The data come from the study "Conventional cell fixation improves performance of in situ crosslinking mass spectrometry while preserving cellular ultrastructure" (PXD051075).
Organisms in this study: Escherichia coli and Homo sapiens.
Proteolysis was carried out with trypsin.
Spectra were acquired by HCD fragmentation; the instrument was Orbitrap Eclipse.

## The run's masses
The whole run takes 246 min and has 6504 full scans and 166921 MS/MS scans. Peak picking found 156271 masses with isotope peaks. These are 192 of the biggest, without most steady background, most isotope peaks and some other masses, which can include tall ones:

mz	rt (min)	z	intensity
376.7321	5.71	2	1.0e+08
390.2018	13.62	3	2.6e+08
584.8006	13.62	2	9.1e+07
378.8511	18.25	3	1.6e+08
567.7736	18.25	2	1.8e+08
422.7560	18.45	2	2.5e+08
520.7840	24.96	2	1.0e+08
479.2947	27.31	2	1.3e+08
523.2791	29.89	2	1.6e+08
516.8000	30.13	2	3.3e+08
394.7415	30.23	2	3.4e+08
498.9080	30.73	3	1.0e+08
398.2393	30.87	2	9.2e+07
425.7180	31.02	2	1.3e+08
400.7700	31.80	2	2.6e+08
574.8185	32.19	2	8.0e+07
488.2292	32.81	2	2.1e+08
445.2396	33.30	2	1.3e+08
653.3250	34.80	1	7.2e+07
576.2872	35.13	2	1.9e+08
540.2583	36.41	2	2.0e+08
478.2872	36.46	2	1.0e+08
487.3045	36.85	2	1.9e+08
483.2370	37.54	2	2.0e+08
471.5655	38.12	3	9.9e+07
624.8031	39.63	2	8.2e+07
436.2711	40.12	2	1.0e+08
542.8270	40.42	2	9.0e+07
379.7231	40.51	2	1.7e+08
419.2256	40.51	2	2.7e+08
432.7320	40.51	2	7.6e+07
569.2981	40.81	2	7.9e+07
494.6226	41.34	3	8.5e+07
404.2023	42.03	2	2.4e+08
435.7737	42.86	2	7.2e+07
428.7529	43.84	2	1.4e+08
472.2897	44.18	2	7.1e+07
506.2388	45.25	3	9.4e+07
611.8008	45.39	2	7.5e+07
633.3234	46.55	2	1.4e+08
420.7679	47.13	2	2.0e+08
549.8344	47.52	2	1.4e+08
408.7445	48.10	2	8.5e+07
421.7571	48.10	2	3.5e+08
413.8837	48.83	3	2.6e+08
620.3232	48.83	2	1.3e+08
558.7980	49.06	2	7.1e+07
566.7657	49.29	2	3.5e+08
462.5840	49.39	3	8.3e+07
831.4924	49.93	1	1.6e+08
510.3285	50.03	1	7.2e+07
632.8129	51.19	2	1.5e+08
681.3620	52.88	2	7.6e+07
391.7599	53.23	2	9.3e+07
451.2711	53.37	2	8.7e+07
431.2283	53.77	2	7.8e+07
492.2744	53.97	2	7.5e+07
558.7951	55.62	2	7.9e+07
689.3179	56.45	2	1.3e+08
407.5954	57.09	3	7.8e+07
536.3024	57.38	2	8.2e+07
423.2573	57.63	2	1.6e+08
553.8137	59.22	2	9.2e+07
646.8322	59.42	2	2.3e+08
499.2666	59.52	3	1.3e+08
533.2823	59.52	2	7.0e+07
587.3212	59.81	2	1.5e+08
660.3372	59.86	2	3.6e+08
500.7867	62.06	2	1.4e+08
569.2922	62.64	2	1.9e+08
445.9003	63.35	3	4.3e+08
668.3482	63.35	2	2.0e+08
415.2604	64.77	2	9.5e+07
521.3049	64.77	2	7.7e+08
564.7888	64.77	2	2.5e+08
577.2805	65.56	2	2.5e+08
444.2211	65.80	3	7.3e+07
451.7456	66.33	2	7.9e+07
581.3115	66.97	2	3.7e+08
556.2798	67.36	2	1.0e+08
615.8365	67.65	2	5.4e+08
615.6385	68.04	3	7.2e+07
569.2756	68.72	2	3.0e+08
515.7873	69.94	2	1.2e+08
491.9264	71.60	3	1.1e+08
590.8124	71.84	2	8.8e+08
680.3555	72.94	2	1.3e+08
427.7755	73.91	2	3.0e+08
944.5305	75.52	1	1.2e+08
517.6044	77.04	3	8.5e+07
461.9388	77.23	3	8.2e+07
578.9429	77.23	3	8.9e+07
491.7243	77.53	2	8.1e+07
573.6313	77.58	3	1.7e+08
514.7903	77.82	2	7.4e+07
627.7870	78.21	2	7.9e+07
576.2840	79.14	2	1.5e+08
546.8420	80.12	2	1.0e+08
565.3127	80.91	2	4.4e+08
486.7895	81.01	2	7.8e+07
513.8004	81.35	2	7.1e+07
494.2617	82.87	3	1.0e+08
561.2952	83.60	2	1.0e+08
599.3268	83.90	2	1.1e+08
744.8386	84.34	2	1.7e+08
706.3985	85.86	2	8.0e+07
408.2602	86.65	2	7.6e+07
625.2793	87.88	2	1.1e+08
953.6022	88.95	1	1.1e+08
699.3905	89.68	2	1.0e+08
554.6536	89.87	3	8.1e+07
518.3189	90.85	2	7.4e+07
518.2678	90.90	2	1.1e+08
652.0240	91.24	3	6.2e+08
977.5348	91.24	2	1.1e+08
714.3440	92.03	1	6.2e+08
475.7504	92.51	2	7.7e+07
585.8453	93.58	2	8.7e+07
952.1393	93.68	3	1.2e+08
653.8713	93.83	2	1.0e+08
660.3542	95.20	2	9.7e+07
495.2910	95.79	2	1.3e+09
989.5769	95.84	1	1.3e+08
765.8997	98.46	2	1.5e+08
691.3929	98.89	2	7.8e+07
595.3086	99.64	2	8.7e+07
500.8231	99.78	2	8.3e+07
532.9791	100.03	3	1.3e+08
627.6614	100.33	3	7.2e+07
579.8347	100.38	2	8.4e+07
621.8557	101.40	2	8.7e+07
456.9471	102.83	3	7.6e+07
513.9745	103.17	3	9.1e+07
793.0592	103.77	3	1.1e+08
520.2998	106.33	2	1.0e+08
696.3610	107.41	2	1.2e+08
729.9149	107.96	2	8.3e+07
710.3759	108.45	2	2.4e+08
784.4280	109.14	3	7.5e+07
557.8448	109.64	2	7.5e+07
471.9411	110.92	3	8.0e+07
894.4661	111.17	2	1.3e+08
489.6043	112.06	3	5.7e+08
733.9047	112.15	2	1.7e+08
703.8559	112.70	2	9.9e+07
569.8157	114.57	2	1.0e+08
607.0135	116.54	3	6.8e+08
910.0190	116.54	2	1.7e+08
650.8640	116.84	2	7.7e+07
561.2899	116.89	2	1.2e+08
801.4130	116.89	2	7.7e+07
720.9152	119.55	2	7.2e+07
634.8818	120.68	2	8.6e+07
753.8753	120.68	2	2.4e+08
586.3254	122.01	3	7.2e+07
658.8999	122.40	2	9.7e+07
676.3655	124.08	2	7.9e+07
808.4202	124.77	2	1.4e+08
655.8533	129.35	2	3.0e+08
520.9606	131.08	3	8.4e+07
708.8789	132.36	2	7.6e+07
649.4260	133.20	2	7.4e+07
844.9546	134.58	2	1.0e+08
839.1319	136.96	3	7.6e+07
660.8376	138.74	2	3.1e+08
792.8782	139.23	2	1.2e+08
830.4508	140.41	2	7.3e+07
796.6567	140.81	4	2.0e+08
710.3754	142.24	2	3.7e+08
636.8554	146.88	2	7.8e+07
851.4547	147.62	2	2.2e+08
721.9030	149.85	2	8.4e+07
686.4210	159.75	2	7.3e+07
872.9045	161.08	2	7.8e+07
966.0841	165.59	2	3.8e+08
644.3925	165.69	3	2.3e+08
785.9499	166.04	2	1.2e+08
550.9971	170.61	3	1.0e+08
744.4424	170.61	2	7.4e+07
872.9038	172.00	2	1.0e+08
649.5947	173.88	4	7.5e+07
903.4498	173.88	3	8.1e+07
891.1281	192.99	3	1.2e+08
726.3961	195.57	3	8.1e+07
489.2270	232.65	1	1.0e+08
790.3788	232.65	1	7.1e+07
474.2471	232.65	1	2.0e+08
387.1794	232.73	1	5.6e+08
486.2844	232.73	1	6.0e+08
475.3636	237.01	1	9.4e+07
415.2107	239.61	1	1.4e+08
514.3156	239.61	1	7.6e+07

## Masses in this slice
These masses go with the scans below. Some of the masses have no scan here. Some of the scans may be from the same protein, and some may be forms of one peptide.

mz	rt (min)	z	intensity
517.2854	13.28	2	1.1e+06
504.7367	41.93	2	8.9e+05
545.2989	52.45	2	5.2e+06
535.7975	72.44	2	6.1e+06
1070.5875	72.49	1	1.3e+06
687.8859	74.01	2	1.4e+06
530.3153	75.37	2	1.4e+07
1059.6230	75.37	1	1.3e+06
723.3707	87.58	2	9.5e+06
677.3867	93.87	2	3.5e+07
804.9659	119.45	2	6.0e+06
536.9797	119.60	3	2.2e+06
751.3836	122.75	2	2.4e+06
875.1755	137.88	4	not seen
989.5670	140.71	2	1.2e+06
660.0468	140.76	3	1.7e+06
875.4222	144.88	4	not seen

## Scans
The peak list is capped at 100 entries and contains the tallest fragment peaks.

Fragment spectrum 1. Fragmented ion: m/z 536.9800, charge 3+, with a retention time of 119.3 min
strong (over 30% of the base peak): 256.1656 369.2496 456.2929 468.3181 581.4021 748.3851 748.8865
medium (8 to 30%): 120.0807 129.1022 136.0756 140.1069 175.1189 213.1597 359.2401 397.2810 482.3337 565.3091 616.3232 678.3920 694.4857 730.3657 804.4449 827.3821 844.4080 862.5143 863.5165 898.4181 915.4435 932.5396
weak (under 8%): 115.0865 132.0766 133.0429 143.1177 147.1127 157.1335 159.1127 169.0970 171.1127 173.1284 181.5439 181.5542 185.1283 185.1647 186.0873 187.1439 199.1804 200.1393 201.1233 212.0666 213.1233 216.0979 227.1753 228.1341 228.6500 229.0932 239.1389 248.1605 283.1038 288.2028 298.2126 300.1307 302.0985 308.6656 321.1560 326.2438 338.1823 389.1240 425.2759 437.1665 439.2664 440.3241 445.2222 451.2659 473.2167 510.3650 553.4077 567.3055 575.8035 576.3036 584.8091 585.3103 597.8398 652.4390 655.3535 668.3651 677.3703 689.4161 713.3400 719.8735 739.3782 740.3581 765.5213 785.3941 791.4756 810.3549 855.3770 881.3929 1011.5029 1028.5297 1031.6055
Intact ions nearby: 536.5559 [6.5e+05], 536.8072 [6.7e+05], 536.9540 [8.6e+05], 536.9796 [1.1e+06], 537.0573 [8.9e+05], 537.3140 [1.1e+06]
Top candidate: AK[Propionyl]LVILANNC[Carbamidomethyl]PALR [90%]
Source protein: Large ribosomal subunit protein eL30 (RPL30, P62888)
Fragment matches: 175.1189 y1; 288.2028 y2; 359.2401 y3; 456.2929 y4; 228.6500 y4++; 616.3232 y5; 308.6656 y5++; 730.3657 y6; 844.4080 y7; 915.4435 y8; 1028.5297 y9; 256.1656 b2; 369.2496 b3; 185.1283 b3++; 468.3181 b4; 581.4021 b5; 694.4857 b6; 765.5213 b7; 439.2664 y4-NH3; 713.3400 y6-NH3; 827.3821 y7-NH3; 898.4181 y8-NH3; 1011.5029 y9-NH3; 239.1389 b2-NH3; 440.3241 a4; 553.4077 a5; 169.0970 int PA; 185.1647 int LV-CO; 186.0873 int AN; 199.1804 int IL-CO; 213.1597 int LV; 227.1753 int IL; 229.0932 int NN; 298.2126 int K[Propionyl]L; 300.1307 int ANN; 326.2438 int LVI; 389.1240 int NNC[Carbamidomethyl]; 397.2810 int K[Propionyl]LV; 510.3650 int K[Propionyl]LVI; 133.0429 Imm-C(cam)

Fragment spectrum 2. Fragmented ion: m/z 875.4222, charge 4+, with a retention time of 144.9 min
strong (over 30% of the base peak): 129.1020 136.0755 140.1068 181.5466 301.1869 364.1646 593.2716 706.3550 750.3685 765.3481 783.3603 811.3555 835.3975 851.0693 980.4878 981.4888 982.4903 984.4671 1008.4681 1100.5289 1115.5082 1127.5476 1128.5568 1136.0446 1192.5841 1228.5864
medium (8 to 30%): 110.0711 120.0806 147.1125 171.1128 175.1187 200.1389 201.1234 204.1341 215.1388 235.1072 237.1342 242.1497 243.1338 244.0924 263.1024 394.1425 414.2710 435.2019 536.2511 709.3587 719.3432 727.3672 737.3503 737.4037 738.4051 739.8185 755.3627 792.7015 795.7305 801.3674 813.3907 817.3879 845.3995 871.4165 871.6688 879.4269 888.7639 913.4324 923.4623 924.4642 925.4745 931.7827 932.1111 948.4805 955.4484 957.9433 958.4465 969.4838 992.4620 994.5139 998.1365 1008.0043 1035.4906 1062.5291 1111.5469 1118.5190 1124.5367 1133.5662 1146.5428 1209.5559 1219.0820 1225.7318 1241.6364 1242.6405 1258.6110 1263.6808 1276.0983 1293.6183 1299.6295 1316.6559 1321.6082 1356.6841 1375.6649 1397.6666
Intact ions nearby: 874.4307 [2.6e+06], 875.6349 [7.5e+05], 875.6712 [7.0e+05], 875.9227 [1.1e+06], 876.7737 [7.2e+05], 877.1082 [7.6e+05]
Top candidate: KSEIEYYAMLAK[Carbamidomethyl]TGVHHYSGNNIELGTAC[Carbamidomethyl]GK [45%] or KSEIEYYAMLAKTGVHH[Carbamidomethyl]YSGNNIELGTAC[Carbamidomethyl]GK [15%] or KSEIEYYAMLAKTGVH[Carbamidomethyl]HYSGNNIELGTAC[Carbamidomethyl]GK [15%]
Source protein: Large ribosomal subunit protein eL30 (RPL30, P62888), if the peptide is right
Fragment matches, taking the likeliest candidate: 147.1125 y1; 204.1341 y2; 364.1646 y3; 435.2019 y4; 536.2511 y5; 593.2716 y6; 706.3550 y7; 835.3975 y8; 948.4805 y9; 1062.5291 y10; 1100.5289 y20++; 1136.0446 y21++; 1192.5841 y22++; 1293.6183 y24++; 750.3685 b6; 913.4324 b7; 984.4671 b8; 1115.5082 b9; 1228.5864 b10; 1299.6295 b11; 1133.5662 b19++; 1219.0820 b21++; 1276.0983 b22++; 851.0693 b22+++; 888.7639 b23+++; 931.7827 b24+++; 969.4838 b25+++; 129.1020 y1-H2O; 817.3879 y8-H2O; 1127.5476 y21-NH3++; 813.3907 b14-NH3++; 1124.5367 b19-H2O++; 171.1128 int LG; 215.1388 int EI-CO; 235.1072 int YA; 237.1342 int VH; 243.1338 int EI; 110.0711 Imm-H; 136.0755 Imm-Y; 932.1111 b24+++ isotope

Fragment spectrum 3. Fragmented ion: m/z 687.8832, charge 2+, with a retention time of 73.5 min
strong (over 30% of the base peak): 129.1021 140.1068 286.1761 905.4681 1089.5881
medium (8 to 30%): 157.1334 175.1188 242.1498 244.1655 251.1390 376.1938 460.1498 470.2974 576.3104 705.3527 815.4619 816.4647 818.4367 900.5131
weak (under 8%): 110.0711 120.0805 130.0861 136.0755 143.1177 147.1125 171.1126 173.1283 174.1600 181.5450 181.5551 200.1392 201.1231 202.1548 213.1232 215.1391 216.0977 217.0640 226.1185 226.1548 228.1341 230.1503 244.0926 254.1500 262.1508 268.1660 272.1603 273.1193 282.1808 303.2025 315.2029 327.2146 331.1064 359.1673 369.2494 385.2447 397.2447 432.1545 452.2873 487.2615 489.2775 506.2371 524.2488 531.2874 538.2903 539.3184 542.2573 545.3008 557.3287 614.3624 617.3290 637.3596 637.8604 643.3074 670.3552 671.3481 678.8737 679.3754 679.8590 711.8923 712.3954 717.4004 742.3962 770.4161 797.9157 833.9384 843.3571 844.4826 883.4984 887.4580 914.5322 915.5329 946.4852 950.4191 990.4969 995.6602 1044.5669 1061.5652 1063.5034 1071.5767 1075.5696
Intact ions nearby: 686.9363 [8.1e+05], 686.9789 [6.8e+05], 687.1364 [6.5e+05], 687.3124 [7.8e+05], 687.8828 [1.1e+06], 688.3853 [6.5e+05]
Top candidate: TK[Propionyl]K[Propionyl]SLESINSR [90%]
Source protein: Large ribosomal subunit protein eL30 (RPL30, P62888)
Fragment matches: 175.1188 y1; 262.1508 y2; 376.1938 y3; 489.2775 y4; 576.3104 y5; 705.3527 y6; 818.4367 y7; 905.4681 y8; 1089.5881 y9; 545.3008 y9++; 637.3596 y10++; 286.1761 b2; 470.2974 b3; 557.3287 b4; 359.1673 y3-NH3; 887.4580 y8-H2O; 1071.5767 y9-H2O; 268.1660 b2-H2O; 452.2873 b3-H2O; 539.3184 b4-H2O; 678.8737 prec-H2O++; 679.3754 prec-NH3++; 173.1283 int SL-CO; 200.1392 int IN-CO; 201.1231 int SL; 228.1341 int IN; 244.1655 int K[Propionyl]S-CO; 254.1500 int K[Propionyl]S-H2O; 272.1603 int K[Propionyl]S; 369.2494 int K[Propionyl]K[Propionyl]; 385.2447 int K[Propionyl]SL; 637.8604 y10++ isotope

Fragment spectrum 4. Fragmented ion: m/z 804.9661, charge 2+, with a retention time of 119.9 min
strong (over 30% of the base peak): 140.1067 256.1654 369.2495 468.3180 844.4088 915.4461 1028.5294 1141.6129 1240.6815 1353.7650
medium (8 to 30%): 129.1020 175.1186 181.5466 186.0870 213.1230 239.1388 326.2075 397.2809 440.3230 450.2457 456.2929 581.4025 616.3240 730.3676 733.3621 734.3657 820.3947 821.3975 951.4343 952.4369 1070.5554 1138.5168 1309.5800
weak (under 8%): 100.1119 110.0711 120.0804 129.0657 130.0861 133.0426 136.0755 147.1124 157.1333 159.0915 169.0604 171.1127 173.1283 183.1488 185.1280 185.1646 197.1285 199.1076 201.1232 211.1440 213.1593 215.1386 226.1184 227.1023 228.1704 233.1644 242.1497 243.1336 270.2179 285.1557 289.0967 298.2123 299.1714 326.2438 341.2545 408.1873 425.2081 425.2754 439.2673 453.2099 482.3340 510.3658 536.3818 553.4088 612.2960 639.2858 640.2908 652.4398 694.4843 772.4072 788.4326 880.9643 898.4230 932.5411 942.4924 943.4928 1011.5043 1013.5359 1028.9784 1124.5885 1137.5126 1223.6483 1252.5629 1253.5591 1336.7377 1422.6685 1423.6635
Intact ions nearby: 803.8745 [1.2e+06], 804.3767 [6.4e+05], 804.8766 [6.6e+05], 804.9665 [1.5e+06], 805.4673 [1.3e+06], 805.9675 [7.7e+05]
The same neutral mass as scan 1, in a different charge state. Shared peaks include scan 1's b6, y1, y4, y5, y6, y7, y8 and y9.
Top candidate: AK[Propionyl]LVILANNC[Carbamidomethyl]PALR [90%]
Source protein: Large ribosomal subunit protein eL30 (RPL30, P62888)
Fragment matches: 175.1186 y1; 456.2929 y4; 616.3240 y5; 730.3676 y6; 844.4088 y7; 915.4461 y8; 1028.5294 y9; 1141.6129 y10; 1240.6815 y11; 1353.7650 y12; 256.1654 b2; 369.2495 b3; 468.3180 b4; 581.4025 b5; 694.4843 b6; 439.2673 y4-NH3; 898.4230 y8-NH3; 1011.5043 y9-NH3; 1124.5885 y10-NH3; 1223.6483 y11-NH3; 1336.7377 y12-NH3; 239.1388 b2-NH3; 228.1704 a2; 341.2545 a3; 440.3230 a4; 553.4088 a5; 157.1333 int LA-CO; 185.1280 int LA; 185.1646 int LV-CO; 186.0870 int AN; 213.1593 int LV; 270.2179 int K[Propionyl]L-CO; 298.2123 int K[Propionyl]L; 299.1714 int LAN; 326.2438 int LVI; 397.2809 int K[Propionyl]LV; 510.3658 int K[Propionyl]LVI; 133.0426 Imm-C(cam)

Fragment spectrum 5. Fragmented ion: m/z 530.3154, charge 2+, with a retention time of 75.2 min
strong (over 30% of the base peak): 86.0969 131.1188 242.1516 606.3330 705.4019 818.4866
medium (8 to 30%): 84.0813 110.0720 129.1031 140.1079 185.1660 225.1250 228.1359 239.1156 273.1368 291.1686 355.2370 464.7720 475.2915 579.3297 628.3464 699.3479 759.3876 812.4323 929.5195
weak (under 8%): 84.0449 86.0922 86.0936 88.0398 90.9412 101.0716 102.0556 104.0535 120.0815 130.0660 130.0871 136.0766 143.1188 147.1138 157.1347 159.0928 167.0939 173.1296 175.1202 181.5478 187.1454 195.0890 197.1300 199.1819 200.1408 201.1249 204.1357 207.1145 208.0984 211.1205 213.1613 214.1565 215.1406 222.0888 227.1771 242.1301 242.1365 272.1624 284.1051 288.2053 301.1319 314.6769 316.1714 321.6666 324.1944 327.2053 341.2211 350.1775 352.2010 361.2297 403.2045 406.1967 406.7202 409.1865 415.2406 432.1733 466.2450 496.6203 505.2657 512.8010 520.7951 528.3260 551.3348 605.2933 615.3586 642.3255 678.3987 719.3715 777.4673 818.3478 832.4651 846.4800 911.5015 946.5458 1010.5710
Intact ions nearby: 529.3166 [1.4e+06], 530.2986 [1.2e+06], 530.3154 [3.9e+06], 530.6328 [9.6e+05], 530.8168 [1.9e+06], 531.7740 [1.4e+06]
Top candidate: LQLVMK[Propionyl]SGK [90%]
Source protein: Large ribosomal subunit protein eL30 (RPL30, P62888)
Fragment matches: 147.1138 y1; 204.1357 y2; 291.1686 y3; 475.2915 y4; 606.3330 y5; 705.4019 y6; 818.4866 y7; 946.5458 y8; 242.1516 b2; 355.2370 b3; 129.1031 y1-H2O; 130.0871 y1-NH3; 929.5195 y8-NH3; 464.7720 y8-H2O++; 225.1250 b2-NH3; 214.1565 a2; 185.1660 int LV-CO; 213.1613 int LV; 272.1624 int K[Propionyl]S; 316.1714 int MK[Propionyl]; 341.2211 int QLV; 403.2045 int MK[Propionyl]S; 415.2406 int VMK[Propionyl]; 528.3260 int LVMK[Propionyl]; 84.0449 Imm-Q-NH3; 84.0813 Imm-K-NH3; 86.0969 Imm-L/I; 101.0716 Imm-Q; 104.0535 Imm-M

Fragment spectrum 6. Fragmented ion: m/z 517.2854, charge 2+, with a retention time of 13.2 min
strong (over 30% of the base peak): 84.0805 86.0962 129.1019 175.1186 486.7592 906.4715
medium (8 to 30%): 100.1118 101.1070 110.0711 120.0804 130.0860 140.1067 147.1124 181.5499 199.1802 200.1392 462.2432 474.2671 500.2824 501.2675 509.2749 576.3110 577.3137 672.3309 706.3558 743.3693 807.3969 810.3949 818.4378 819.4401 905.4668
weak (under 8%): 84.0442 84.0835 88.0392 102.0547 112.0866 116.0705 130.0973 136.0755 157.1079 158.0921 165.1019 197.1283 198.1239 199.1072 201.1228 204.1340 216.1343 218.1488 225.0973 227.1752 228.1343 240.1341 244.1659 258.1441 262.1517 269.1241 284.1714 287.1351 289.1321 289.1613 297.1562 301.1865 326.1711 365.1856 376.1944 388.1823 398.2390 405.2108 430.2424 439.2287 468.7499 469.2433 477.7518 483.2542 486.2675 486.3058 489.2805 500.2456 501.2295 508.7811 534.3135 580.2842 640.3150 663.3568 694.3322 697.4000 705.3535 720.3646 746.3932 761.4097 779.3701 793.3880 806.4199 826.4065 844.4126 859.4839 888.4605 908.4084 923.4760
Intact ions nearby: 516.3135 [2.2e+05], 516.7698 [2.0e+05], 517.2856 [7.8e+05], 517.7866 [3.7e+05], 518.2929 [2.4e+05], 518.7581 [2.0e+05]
Against scan 3, this peptide measures about 341.20 Da lighter. Recurring here: scan 3's y1, y2, y3, y4, y5, y6, y7 and y8. Moved by the same mass: scan 3's b4 to 216.1343 (b2 here).
Top candidate: KSLESINSR [99%]
Source protein: Large ribosomal subunit protein eL30 (RPL30, P62888)
Fragment matches: 175.1186 y1; 262.1517 y2; 376.1944 y3; 489.2805 y4; 576.3110 y5; 705.3535 y6; 818.4378 y7; 905.4668 y8; 216.1343 b2; 157.1079 y1-H2O; 158.0921 y1-NH3; 198.1239 b2-H2O; 199.1072 b2-NH3; 101.1070 a1; 84.0442 Imm-E-H2O; 84.0805 Imm-K-NH3; 86.0962 Imm-L/I; 102.0547 Imm-E; 112.0866 Imm-R-NH3

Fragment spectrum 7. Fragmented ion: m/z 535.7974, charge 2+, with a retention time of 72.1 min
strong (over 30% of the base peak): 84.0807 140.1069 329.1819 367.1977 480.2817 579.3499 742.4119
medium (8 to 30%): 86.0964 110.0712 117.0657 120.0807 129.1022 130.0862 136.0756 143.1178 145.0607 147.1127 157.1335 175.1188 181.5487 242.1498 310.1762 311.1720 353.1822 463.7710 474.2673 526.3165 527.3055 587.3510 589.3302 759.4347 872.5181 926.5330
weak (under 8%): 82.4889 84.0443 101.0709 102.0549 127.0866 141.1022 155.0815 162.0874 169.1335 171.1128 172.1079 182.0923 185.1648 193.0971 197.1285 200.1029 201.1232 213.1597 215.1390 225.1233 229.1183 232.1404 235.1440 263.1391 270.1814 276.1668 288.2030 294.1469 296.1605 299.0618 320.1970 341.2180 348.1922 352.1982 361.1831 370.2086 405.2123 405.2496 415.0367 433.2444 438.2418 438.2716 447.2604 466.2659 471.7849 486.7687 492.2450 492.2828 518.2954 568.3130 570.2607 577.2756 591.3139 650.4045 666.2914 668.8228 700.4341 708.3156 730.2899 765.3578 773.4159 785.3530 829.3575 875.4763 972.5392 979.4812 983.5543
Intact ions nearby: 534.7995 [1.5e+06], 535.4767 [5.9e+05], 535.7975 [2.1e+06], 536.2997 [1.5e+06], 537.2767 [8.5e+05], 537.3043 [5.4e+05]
Top candidate: SGK[Propionyl]YVLGYK [90%]
Source protein: Large ribosomal subunit protein eL30 (RPL30, P62888)
Fragment matches: 147.1127 y1; 310.1762 y2; 367.1977 y3; 480.2817 y4; 579.3499 y5; 742.4119 y6; 926.5330 y7; 463.7710 y7++; 983.5543 y8; 492.2828 y8++; 145.0607 b2; 329.1819 b3; 492.2450 b4; 591.3139 b5; 296.1605 b5++; 129.1022 y1-H2O; 130.0862 y1-NH3; 311.1720 b3-H2O; 117.0657 a2; 143.1178 int LG-CO; 171.1128 int LG; 185.1648 int VL-CO; 213.1597 int VL; 235.1440 int YV-CO; 242.1498 int GK[Propionyl]; 263.1391 int YV; 270.1814 int VLG; 320.1970 int K[Propionyl]Y-CO; 348.1922 int K[Propionyl]Y; 405.2123 int GK[Propionyl]Y; 433.2444 int YVLG; 447.2604 int K[Propionyl]YV; 84.0807 Imm-K-NH3; 86.0964 Imm-L/I; 136.0756 Imm-Y

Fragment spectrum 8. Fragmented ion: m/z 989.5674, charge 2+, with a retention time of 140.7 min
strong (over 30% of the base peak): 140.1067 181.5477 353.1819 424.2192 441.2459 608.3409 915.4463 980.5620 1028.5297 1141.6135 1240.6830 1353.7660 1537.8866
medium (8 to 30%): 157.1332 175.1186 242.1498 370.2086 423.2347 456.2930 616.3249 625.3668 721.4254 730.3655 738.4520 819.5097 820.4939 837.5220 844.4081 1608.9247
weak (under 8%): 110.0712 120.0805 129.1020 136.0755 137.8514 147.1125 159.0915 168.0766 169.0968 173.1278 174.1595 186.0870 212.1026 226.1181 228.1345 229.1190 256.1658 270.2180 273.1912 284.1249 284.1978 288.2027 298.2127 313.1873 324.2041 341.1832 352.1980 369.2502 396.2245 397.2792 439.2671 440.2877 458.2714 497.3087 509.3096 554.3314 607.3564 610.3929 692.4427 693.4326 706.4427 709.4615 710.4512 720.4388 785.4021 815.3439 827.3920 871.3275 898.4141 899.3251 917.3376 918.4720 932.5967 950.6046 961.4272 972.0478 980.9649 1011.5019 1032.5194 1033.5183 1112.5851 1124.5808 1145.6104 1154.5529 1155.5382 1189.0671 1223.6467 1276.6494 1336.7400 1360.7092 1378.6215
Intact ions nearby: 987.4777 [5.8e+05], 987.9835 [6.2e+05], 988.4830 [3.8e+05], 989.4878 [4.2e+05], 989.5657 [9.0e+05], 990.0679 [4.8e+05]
Relative to scan 1, this peptide measures about 369.20 Da heavier. Recurring here: that scan's y1, y2, y4, y5, y6, y7, y8 and y9. Shifted by that mass: that scan's b2 to 625.3668 (b5 here), b3 to 738.4520 (b6 here), b4 to 837.5220 (b7 here), b5 to 950.6046 (b8 here).
Top candidate: QGK[Propionyl]AK[Propionyl]LVILANNC[Carbamidomethyl]PALR [90%]
Source protein: Large ribosomal subunit protein eL30 (RPL30, P62888)
Fragment matches: 175.1186 y1; 288.2027 y2; 456.2930 y4; 616.3249 y5; 730.3655 y6; 844.4081 y7; 915.4463 y8; 1028.5297 y9; 1141.6135 y10; 1240.6830 y11; 1353.7660 y12; 1537.8866 y13; 1608.9247 y14; 186.0870 b2; 370.2086 b3; 441.2459 b4; 625.3668 b5; 738.4520 b6; 837.5220 b7; 950.6046 b8; 439.2671 y4-NH3; 898.4141 y8-NH3; 1011.5019 y9-NH3; 1124.5808 y10-NH3; 1223.6467 y11-NH3; 1336.7400 y12-NH3; 168.0766 b2-H2O; 352.1980 b3-H2O; 353.1819 b3-NH3; 423.2347 b4-H2O; 424.2192 b4-NH3; 607.3564 b5-H2O; 608.3409 b5-NH3; 720.4388 b6-H2O; 721.4254 b6-NH3; 819.5097 b7-H2O; 820.4939 b7-NH3; 932.5967 b8-H2O; 710.4512 a6; 980.5620 prec-H2O++; 169.0968 int PA; 242.1498 int GK[Propionyl]; 256.1658 int K[Propionyl]A; 270.2180 int K[Propionyl]L-CO; 298.2127 int K[Propionyl]L; 313.1873 int GK[Propionyl]A; 369.2502 int AK[Propionyl]L; 397.2792 int K[Propionyl]LV; 440.2877 int K[Propionyl]AK[Propionyl]; 497.3087 int GK[Propionyl]AK[Propionyl]

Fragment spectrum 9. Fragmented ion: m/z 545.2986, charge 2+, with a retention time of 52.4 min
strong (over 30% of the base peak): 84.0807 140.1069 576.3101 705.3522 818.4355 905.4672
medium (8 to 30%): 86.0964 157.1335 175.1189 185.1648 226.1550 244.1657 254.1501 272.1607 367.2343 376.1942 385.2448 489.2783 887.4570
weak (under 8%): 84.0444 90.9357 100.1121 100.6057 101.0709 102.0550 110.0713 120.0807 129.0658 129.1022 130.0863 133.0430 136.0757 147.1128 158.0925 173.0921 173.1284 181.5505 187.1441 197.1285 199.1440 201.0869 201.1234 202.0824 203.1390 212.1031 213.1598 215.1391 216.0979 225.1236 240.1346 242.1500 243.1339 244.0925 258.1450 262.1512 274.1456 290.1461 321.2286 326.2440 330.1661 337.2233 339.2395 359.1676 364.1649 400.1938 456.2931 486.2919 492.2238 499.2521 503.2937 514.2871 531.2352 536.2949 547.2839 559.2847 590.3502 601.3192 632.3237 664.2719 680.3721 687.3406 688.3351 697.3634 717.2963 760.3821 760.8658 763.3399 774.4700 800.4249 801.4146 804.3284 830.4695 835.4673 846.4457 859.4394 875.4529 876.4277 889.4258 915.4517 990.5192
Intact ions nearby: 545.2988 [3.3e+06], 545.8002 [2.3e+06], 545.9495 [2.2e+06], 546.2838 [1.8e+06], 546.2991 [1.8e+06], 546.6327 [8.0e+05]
Against scan 6, this peptide measures about 56.03 Da heavier. The peaks in common include that scan's y1, y2, y3, y4, y5, y6, y7 and y8. Moved by the same mass: scan 6's b2 to 272.1607.
Top candidate: K[Propionyl]SLESINSR [90%]
Source protein: Large ribosomal subunit protein eL30 (RPL30, P62888)
Fragment matches: 175.1189 y1; 262.1512 y2; 376.1942 y3; 489.2783 y4; 576.3101 y5; 705.3522 y6; 818.4355 y7; 905.4672 y8; 272.1607 b2; 385.2448 b3; 514.2871 b4; 601.3192 b5; 158.0925 y1-NH3; 359.1676 y3-NH3; 559.2847 y5-NH3; 687.3406 y6-H2O; 800.4249 y7-H2O; 801.4146 y7-NH3; 887.4570 y8-H2O; 254.1501 b2-H2O; 367.2343 b3-H2O; 157.1335 a1; 244.1657 a2; 486.2919 a4; 536.2949 prec-H2O++; 173.1284 int SL-CO; 201.1234 int SL; 202.0824 int NS; 215.1391 int LE-CO; 225.1236 int LE-H2O; 243.1339 int LE; 330.1661 int SLE; 84.0444 Imm-E-H2O; 86.0964 Imm-L/I; 102.0550 Imm-E

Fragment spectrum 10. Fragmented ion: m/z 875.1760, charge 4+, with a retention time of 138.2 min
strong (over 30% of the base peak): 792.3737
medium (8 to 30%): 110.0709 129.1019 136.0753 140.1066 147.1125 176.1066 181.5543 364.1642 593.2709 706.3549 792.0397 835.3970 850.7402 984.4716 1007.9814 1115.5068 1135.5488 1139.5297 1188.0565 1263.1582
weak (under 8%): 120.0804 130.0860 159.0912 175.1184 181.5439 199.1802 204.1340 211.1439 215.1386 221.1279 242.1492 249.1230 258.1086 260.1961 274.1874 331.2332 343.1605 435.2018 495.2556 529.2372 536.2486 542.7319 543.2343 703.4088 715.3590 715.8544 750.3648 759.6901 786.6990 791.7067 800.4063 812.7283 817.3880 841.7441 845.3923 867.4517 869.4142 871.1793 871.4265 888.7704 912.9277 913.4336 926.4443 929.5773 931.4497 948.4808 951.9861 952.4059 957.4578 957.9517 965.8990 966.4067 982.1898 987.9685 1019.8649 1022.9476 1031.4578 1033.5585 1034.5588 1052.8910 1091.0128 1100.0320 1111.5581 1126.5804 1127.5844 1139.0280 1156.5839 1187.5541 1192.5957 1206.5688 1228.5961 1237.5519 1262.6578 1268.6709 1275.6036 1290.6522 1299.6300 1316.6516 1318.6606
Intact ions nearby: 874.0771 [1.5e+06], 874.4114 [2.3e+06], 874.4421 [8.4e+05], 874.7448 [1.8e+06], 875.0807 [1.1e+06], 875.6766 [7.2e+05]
Top candidate: KSEIEYYAMLAK[Propionyl]TGVHHYSGNNIELGTAC[Carbamidomethyl]GK [90%]
Source protein: Large ribosomal subunit protein eL30 (RPL30, P62888)
Fragment matches: 147.1125 y1; 204.1340 y2; 364.1642 y3; 435.2018 y4; 536.2486 y5; 593.2709 y6; 706.3549 y7; 835.3970 y8; 948.4808 y9; 957.4578 y18++; 1007.9814 y19++; 1100.0320 y20++; 1135.5488 y21++; 750.3648 b6; 913.4336 b7; 984.4716 b8; 1115.5068 b9; 1228.5961 b10; 1299.6300 b11; 495.2556 b12+++; 812.7283 b21+++; 1275.6036 b22++; 850.7402 b22+++; 931.4497 b24+++; 129.1019 y1-H2O; 130.0860 y1-NH3; 817.3880 y8-H2O; 110.0709 Imm-H; 136.0753 Imm-Y; 957.9517 y18++ isotope

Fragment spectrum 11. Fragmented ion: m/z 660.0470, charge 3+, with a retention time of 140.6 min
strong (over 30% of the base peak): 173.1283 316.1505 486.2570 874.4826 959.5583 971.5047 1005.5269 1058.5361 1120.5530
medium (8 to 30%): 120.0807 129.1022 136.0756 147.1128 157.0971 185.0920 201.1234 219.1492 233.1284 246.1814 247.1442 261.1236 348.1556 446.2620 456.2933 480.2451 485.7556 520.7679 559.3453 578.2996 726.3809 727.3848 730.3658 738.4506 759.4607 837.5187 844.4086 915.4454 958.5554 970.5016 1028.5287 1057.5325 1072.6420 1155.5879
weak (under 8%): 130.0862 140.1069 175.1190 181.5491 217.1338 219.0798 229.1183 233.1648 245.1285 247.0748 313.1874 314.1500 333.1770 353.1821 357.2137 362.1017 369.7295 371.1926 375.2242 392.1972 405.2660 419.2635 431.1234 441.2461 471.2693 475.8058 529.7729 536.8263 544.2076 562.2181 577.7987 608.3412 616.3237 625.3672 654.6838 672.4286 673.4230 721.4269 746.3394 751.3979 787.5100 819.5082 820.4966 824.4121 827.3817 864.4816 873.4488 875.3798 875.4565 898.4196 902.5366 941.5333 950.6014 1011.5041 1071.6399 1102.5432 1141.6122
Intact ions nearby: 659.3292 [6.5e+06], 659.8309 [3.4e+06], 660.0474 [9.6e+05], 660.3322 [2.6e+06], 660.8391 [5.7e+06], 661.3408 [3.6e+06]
Same neutral mass as scan 8, in a different charge state and at about the same time. The peaks in common include that scan's y1, y4, y5, y6, y7, y8, y9 and y10.
Top candidate: QGK[Propionyl]AK[Propionyl]LVILANNC[Carbamidomethyl]PALR [80%]
Source protein: Large ribosomal subunit protein eL30 (RPL30, P62888), if the peptide is right
Fragment matches: 175.1190 y1; 456.2933 y4; 616.3237 y5; 730.3658 y6; 844.4086 y7; 915.4454 y8; 1028.5287 y9; 1141.6122 y10; 441.2461 b4; 625.3672 b5; 313.1874 b5++; 738.4506 b6; 369.7295 b6++; 837.5187 b7; 419.2635 b7++; 950.6014 b8; 475.8058 b8++; 827.3817 y7-NH3; 898.4196 y8-NH3; 1011.5041 y9-NH3; 353.1821 b3-NH3; 608.3412 b5-NH3; 721.4269 b6-NH3; 819.5082 b7-H2O; 820.4966 b7-NH3

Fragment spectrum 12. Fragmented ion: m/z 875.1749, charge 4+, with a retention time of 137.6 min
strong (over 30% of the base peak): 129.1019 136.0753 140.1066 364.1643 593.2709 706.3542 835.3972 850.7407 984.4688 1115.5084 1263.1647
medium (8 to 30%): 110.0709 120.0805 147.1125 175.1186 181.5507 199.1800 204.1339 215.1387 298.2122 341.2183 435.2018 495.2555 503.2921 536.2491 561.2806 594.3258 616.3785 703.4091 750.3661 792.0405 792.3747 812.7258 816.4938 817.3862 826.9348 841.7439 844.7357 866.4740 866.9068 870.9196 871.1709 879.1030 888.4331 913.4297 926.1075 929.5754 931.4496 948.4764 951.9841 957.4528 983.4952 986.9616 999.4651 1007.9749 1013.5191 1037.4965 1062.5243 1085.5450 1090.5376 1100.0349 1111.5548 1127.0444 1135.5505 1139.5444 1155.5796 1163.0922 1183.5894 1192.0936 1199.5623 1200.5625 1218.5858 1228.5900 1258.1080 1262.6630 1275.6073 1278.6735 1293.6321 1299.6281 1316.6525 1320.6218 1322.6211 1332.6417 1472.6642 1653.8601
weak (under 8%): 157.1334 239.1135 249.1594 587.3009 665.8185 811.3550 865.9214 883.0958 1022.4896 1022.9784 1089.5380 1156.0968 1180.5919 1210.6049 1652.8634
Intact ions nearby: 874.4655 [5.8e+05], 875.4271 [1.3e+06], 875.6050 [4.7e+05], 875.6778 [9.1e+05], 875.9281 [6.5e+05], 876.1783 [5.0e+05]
Same precursor as scan 10. Recurring here: scan 10's y6, y7, y8, y9, y18++, y19++, y20++ and y21++.
Top candidate: KSEIEYYAMLAK[Propionyl]TGVHHYSGNNIELGTAC[Carbamidomethyl]GK [90%]
Source protein: Large ribosomal subunit protein eL30 (RPL30, P62888)
Fragment matches: 147.1125 y1; 204.1339 y2; 364.1643 y3; 435.2018 y4; 536.2491 y5; 593.2709 y6; 706.3542 y7; 835.3972 y8; 948.4764 y9; 1062.5243 y10; 1320.6218 y13; 957.4528 y18++; 1007.9749 y19++; 1100.0349 y20++; 1135.5505 y21++; 1192.0936 y22++; 587.3009 b5; 750.3661 b6; 913.4297 b7; 984.4688 b8; 1115.5084 b9; 1228.5900 b10; 1299.6281 b11; 495.2555 b12+++; 1089.5380 b18++; 1218.5858 b21++; 812.7258 b21+++; 1275.6073 b22++; 850.7407 b22+++; 888.4331 b23+++; 931.4496 b24+++; 129.1019 y1-H2O; 817.3862 y8-H2O; 999.4651 y19-NH3++; 1127.0444 y21-NH3++; 1183.5894 y22-NH3++; 870.9196 prec-NH3++++; 110.0709 Imm-H; 136.0753 Imm-Y; 871.1709 prec-NH3++++ isotope

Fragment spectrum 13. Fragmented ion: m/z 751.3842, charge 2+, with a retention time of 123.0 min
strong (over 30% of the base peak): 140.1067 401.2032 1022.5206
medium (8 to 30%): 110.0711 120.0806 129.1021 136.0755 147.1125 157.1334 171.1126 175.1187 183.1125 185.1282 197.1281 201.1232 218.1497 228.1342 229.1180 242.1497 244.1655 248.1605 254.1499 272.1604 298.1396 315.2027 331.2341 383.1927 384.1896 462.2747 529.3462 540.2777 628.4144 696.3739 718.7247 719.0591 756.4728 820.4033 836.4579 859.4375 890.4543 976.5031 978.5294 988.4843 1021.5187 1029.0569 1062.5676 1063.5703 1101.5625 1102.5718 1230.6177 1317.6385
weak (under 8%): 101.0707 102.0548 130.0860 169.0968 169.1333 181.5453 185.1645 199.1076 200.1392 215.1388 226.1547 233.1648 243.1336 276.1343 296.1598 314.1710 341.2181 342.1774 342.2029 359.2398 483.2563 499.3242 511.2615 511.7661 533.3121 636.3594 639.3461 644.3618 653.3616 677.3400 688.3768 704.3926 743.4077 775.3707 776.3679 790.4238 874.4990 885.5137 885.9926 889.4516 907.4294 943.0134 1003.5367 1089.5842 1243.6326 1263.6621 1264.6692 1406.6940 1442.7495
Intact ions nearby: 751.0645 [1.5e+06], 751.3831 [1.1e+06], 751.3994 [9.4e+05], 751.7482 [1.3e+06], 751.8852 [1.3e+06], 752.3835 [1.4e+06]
Top candidate: K[Propionyl]SEIEYYAMLAK [80%] or [Propionyl]-KSEIEYYAMLAK [10%]
Source protein: Large ribosomal subunit protein eL30 (RPL30, P62888)
Fragment matches, taking the likeliest candidate: 147.1125 y1; 218.1497 y2; 331.2341 y3; 462.2747 y4; 533.3121 y5; 696.3739 y6; 859.4375 y7; 988.4843 y8; 1101.5625 y9; 1230.6177 y10; 1317.6385 y11; 272.1604 b2; 401.2032 b3; 129.1021 y1-H2O; 130.0860 y1-NH3; 200.1392 y2-H2O; 201.1232 y2-NH3; 254.1499 b2-H2O; 383.1927 b3-H2O; 157.1334 a1; 244.1655 a2; 102.0548 Imm-E; 136.0755 Imm-Y; 1102.5718 y9 isotope

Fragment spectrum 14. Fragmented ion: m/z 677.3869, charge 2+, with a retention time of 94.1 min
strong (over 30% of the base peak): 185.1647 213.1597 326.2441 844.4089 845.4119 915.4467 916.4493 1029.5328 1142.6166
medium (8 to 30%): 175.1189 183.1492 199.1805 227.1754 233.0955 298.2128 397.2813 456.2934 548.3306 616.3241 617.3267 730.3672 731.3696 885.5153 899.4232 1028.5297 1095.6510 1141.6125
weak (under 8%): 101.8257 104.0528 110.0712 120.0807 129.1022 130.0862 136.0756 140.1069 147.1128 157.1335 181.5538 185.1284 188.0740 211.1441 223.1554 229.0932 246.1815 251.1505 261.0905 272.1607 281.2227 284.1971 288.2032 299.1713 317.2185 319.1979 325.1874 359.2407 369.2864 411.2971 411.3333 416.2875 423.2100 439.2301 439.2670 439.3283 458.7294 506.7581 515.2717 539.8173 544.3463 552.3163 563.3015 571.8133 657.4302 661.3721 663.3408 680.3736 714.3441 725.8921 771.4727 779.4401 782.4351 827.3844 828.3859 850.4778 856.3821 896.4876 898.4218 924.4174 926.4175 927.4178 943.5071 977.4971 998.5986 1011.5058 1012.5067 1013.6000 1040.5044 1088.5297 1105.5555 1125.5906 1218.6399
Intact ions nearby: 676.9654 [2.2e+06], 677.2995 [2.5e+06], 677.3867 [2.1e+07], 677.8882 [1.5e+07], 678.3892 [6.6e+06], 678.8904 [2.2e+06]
Compared with scan 4, this peptide measures about 255.16 Da lighter. Recurring here: scan 4's y1, y4, y5, y6, y7, y8, y9 and y10. Shifted by that mass: scan 4's b4 to 213.1597 (b2 here), b5 to 326.2441 (b3 here), b6 to 439.3283 (b4 here).
Top candidate: LVILANNC[Carbamidomethyl]PALR [99%]
Source protein: Large ribosomal subunit protein eL30 (RPL30, P62888)
Fragment matches: 175.1189 y1; 288.2032 y2; 359.2407 y3; 456.2934 y4; 616.3241 y5; 730.3672 y6; 844.4089 y7; 915.4467 y8; 1028.5297 y9; 1141.6125 y10; 213.1597 b2; 326.2441 b3; 439.3283 b4; 439.2670 y4-NH3; 827.3844 y7-NH3; 898.4218 y8-NH3; 1011.5058 y9-NH3; 185.1647 a2; 411.3333 a4; 298.2128 int ILA; 299.1713 int LAN; 397.2813 int VILA
Likely also present: MEPLNNLQVAVK, 2+, precursor 678.37. Ions: 147.1128 y1; 246.1815 y2; 261.0905 b2; 317.2185 y3; 416.2875 y4; 544.3463 y5; 657.4302 y6; 771.4727 y7; 885.5153 y8; 998.5986 y9; 1095.6510 y10

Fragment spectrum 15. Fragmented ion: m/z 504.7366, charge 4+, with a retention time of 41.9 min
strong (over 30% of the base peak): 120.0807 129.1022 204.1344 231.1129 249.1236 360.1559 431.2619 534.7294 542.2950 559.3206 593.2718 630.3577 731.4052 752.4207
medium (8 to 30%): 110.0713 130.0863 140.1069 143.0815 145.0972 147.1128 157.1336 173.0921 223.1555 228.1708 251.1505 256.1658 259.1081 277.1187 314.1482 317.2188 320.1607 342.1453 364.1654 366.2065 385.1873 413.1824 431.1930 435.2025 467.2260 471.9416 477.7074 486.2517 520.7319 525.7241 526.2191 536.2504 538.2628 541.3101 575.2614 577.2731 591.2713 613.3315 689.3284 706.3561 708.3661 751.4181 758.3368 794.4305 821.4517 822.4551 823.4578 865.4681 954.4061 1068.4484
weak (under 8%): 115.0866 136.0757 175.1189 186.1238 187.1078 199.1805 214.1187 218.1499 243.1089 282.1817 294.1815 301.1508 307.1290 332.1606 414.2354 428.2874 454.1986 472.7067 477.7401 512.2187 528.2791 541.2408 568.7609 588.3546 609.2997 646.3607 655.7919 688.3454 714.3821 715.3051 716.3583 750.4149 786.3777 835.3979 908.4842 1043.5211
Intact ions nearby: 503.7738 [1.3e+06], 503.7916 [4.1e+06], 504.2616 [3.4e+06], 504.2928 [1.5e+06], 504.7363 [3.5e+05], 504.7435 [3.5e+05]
Against scan 12, this peptide measures about 1481.75 Da lighter. The peaks in common include scan 12's y1, y2, y3, y4, y5, y6, y7 and y8. Shifted by that mass, divided by the ion's charge: that scan's b21++ to 477.7074 (b9++ here), b22++ to 534.7294 (b10++ here).
Top candidate: TGVHHYSGN[Deamidated]NIELGTAC[Carbamidomethyl]GK [85%]
Source protein: Large ribosomal subunit protein eL30 (RPL30, P62888)
Fragment matches: 147.1128 y1; 204.1344 y2; 364.1654 y3; 435.2025 y4; 536.2504 y5; 593.2718 y6; 706.3561 y7; 835.3979 y8; 954.4061 b9; 477.7074 b9++; 1068.4484 b10; 534.7294 b10++; 591.2713 b11++; 655.7919 b12++; 129.1022 y1-H2O; 130.0863 y1-NH3; 186.1238 y2-H2O; 187.1078 y2-NH3; 575.2614 y6-H2O; 688.3454 y7-H2O; 689.3284 y7-NH3; 525.7241 b10-H2O++; 526.2191 b10-NH3++; 110.0713 Imm-H; 136.0757 Imm-Y

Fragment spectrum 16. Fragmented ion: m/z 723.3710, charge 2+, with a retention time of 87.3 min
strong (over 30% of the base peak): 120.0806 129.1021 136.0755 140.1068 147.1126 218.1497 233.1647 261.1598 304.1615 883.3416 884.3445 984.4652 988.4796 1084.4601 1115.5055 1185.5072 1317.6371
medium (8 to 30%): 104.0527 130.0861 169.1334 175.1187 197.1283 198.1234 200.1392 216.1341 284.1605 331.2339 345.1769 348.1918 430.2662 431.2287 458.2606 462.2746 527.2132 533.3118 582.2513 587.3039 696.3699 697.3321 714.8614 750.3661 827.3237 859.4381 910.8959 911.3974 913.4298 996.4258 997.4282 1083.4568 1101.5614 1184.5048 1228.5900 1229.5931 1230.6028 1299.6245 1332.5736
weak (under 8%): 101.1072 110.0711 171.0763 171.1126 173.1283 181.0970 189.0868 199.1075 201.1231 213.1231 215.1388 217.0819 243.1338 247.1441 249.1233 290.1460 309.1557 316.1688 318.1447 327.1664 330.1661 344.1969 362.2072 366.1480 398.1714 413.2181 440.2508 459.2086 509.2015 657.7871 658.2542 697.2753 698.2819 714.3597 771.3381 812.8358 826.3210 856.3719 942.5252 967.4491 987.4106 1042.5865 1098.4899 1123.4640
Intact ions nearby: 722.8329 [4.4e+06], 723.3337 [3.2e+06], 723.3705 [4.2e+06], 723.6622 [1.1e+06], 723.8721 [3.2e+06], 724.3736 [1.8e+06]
Relative to scan 12, this peptide measures about 2051.94 Da lighter. The peaks in common include that scan's b5, b6, b7, b8, b9, b10, b11 and y1.
Top candidate: KSEIEYYAMLAK [99%]
Source protein: Large ribosomal subunit protein eL30 (RPL30, P62888)
Fragment matches: 147.1126 y1; 218.1497 y2; 331.2339 y3; 462.2746 y4; 533.3118 y5; 696.3699 y6; 859.4381 y7; 988.4796 y8; 1101.5614 y9; 1230.6028 y10; 1317.6371 y11; 216.1341 b2; 345.1769 b3; 458.2606 b4; 587.3039 b5; 750.3661 b6; 913.4298 b7; 984.4652 b8; 1115.5055 b9; 1228.5900 b10; 1299.6245 b11; 129.1021 y1-H2O; 130.0861 y1-NH3; 200.1392 y2-H2O; 201.1231 y2-NH3; 198.1234 b2-H2O; 199.1075 b2-NH3; 327.1664 b3-H2O; 440.2508 b4-H2O; 1098.4899 b9-NH3; 101.1072 a1; 430.2662 a4; 714.3597 prec-H2O++; 714.8614 prec-NH3++; 316.1688 int AML; 330.1661 int SEI; 366.1480 int YAM; 398.1714 int YYA; 459.2086 int SEIE; 527.2132 int EYYA; 104.0527 Imm-M; 136.0755 Imm-Y; 1229.5931 b10 isotope
Likely also present: IFTSIGEDYDER, 2+, precursor 722.83. Ions: 175.1187 y1; 261.1598 b2; 304.1615 y2; 362.2072 b3; 582.2513 y4; 697.2753 y5; 826.3210 y6; 883.3416 y7; 996.4258 y8; 1083.4568 y9; 1184.5048 y10

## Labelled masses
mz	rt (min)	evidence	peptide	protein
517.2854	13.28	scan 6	KSLESINSR	RPL30
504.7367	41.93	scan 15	TGVHHYSGN[Deamidated]NIELGTAC[Carbamidomethyl]GK	RPL30
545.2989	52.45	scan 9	K[Propionyl]SLESINSR	RPL30
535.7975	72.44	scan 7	SGK[Propionyl]YVLGYK	RPL30
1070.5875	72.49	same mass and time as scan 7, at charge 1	SGK[Propionyl]YVLGYK	RPL30
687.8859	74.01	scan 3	TK[Propionyl]K[Propionyl]SLESINSR	RPL30
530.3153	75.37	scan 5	LQLVMK[Propionyl]SGK	RPL30
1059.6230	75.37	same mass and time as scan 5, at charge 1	LQLVMK[Propionyl]SGK	RPL30
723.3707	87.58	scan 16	KSEIEYYAMLAK	RPL30
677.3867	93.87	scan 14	LVILANNC[Carbamidomethyl]PALR	RPL30
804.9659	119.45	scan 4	AK[Propionyl]LVILANNC[Carbamidomethyl]PALR	RPL30
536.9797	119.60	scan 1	AK[Propionyl]LVILANNC[Carbamidomethyl]PALR	RPL30
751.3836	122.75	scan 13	K[Propionyl]SEIEYYAMLAK (site uncertain)	RPL30
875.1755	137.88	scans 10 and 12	KSEIEYYAMLAK[Propionyl]TGVHHYSGNNIELGTAC[Carbamidomethyl]GK	RPL30
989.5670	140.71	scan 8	QGK[Propionyl]AK[Propionyl]LVILANNC[Carbamidomethyl]PALR	RPL30
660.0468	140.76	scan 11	QGK[Propionyl]AK[Propionyl]LVILANNC[Carbamidomethyl]PALR (uncertain)	RPL30, if the peptide is right
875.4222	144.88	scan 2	KSEIEYYAMLAK[Carbamidomethyl]TGVHHYSGNNIELGTAC[Carbamidomethyl]GK (only a guess)	RPL30, if the peptide is right

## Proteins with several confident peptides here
- Scans 1, 3, 4, 5, 6, 7, 8, 9, 10, 12, 13, 14, 15 and 16: 10 peptides of Large ribosomal subunit protein eL30 (RPL30, P62888). These scans cover residues 7-32 and 40-87 of its 115 residues. Scans 2 and 11 may belong here too.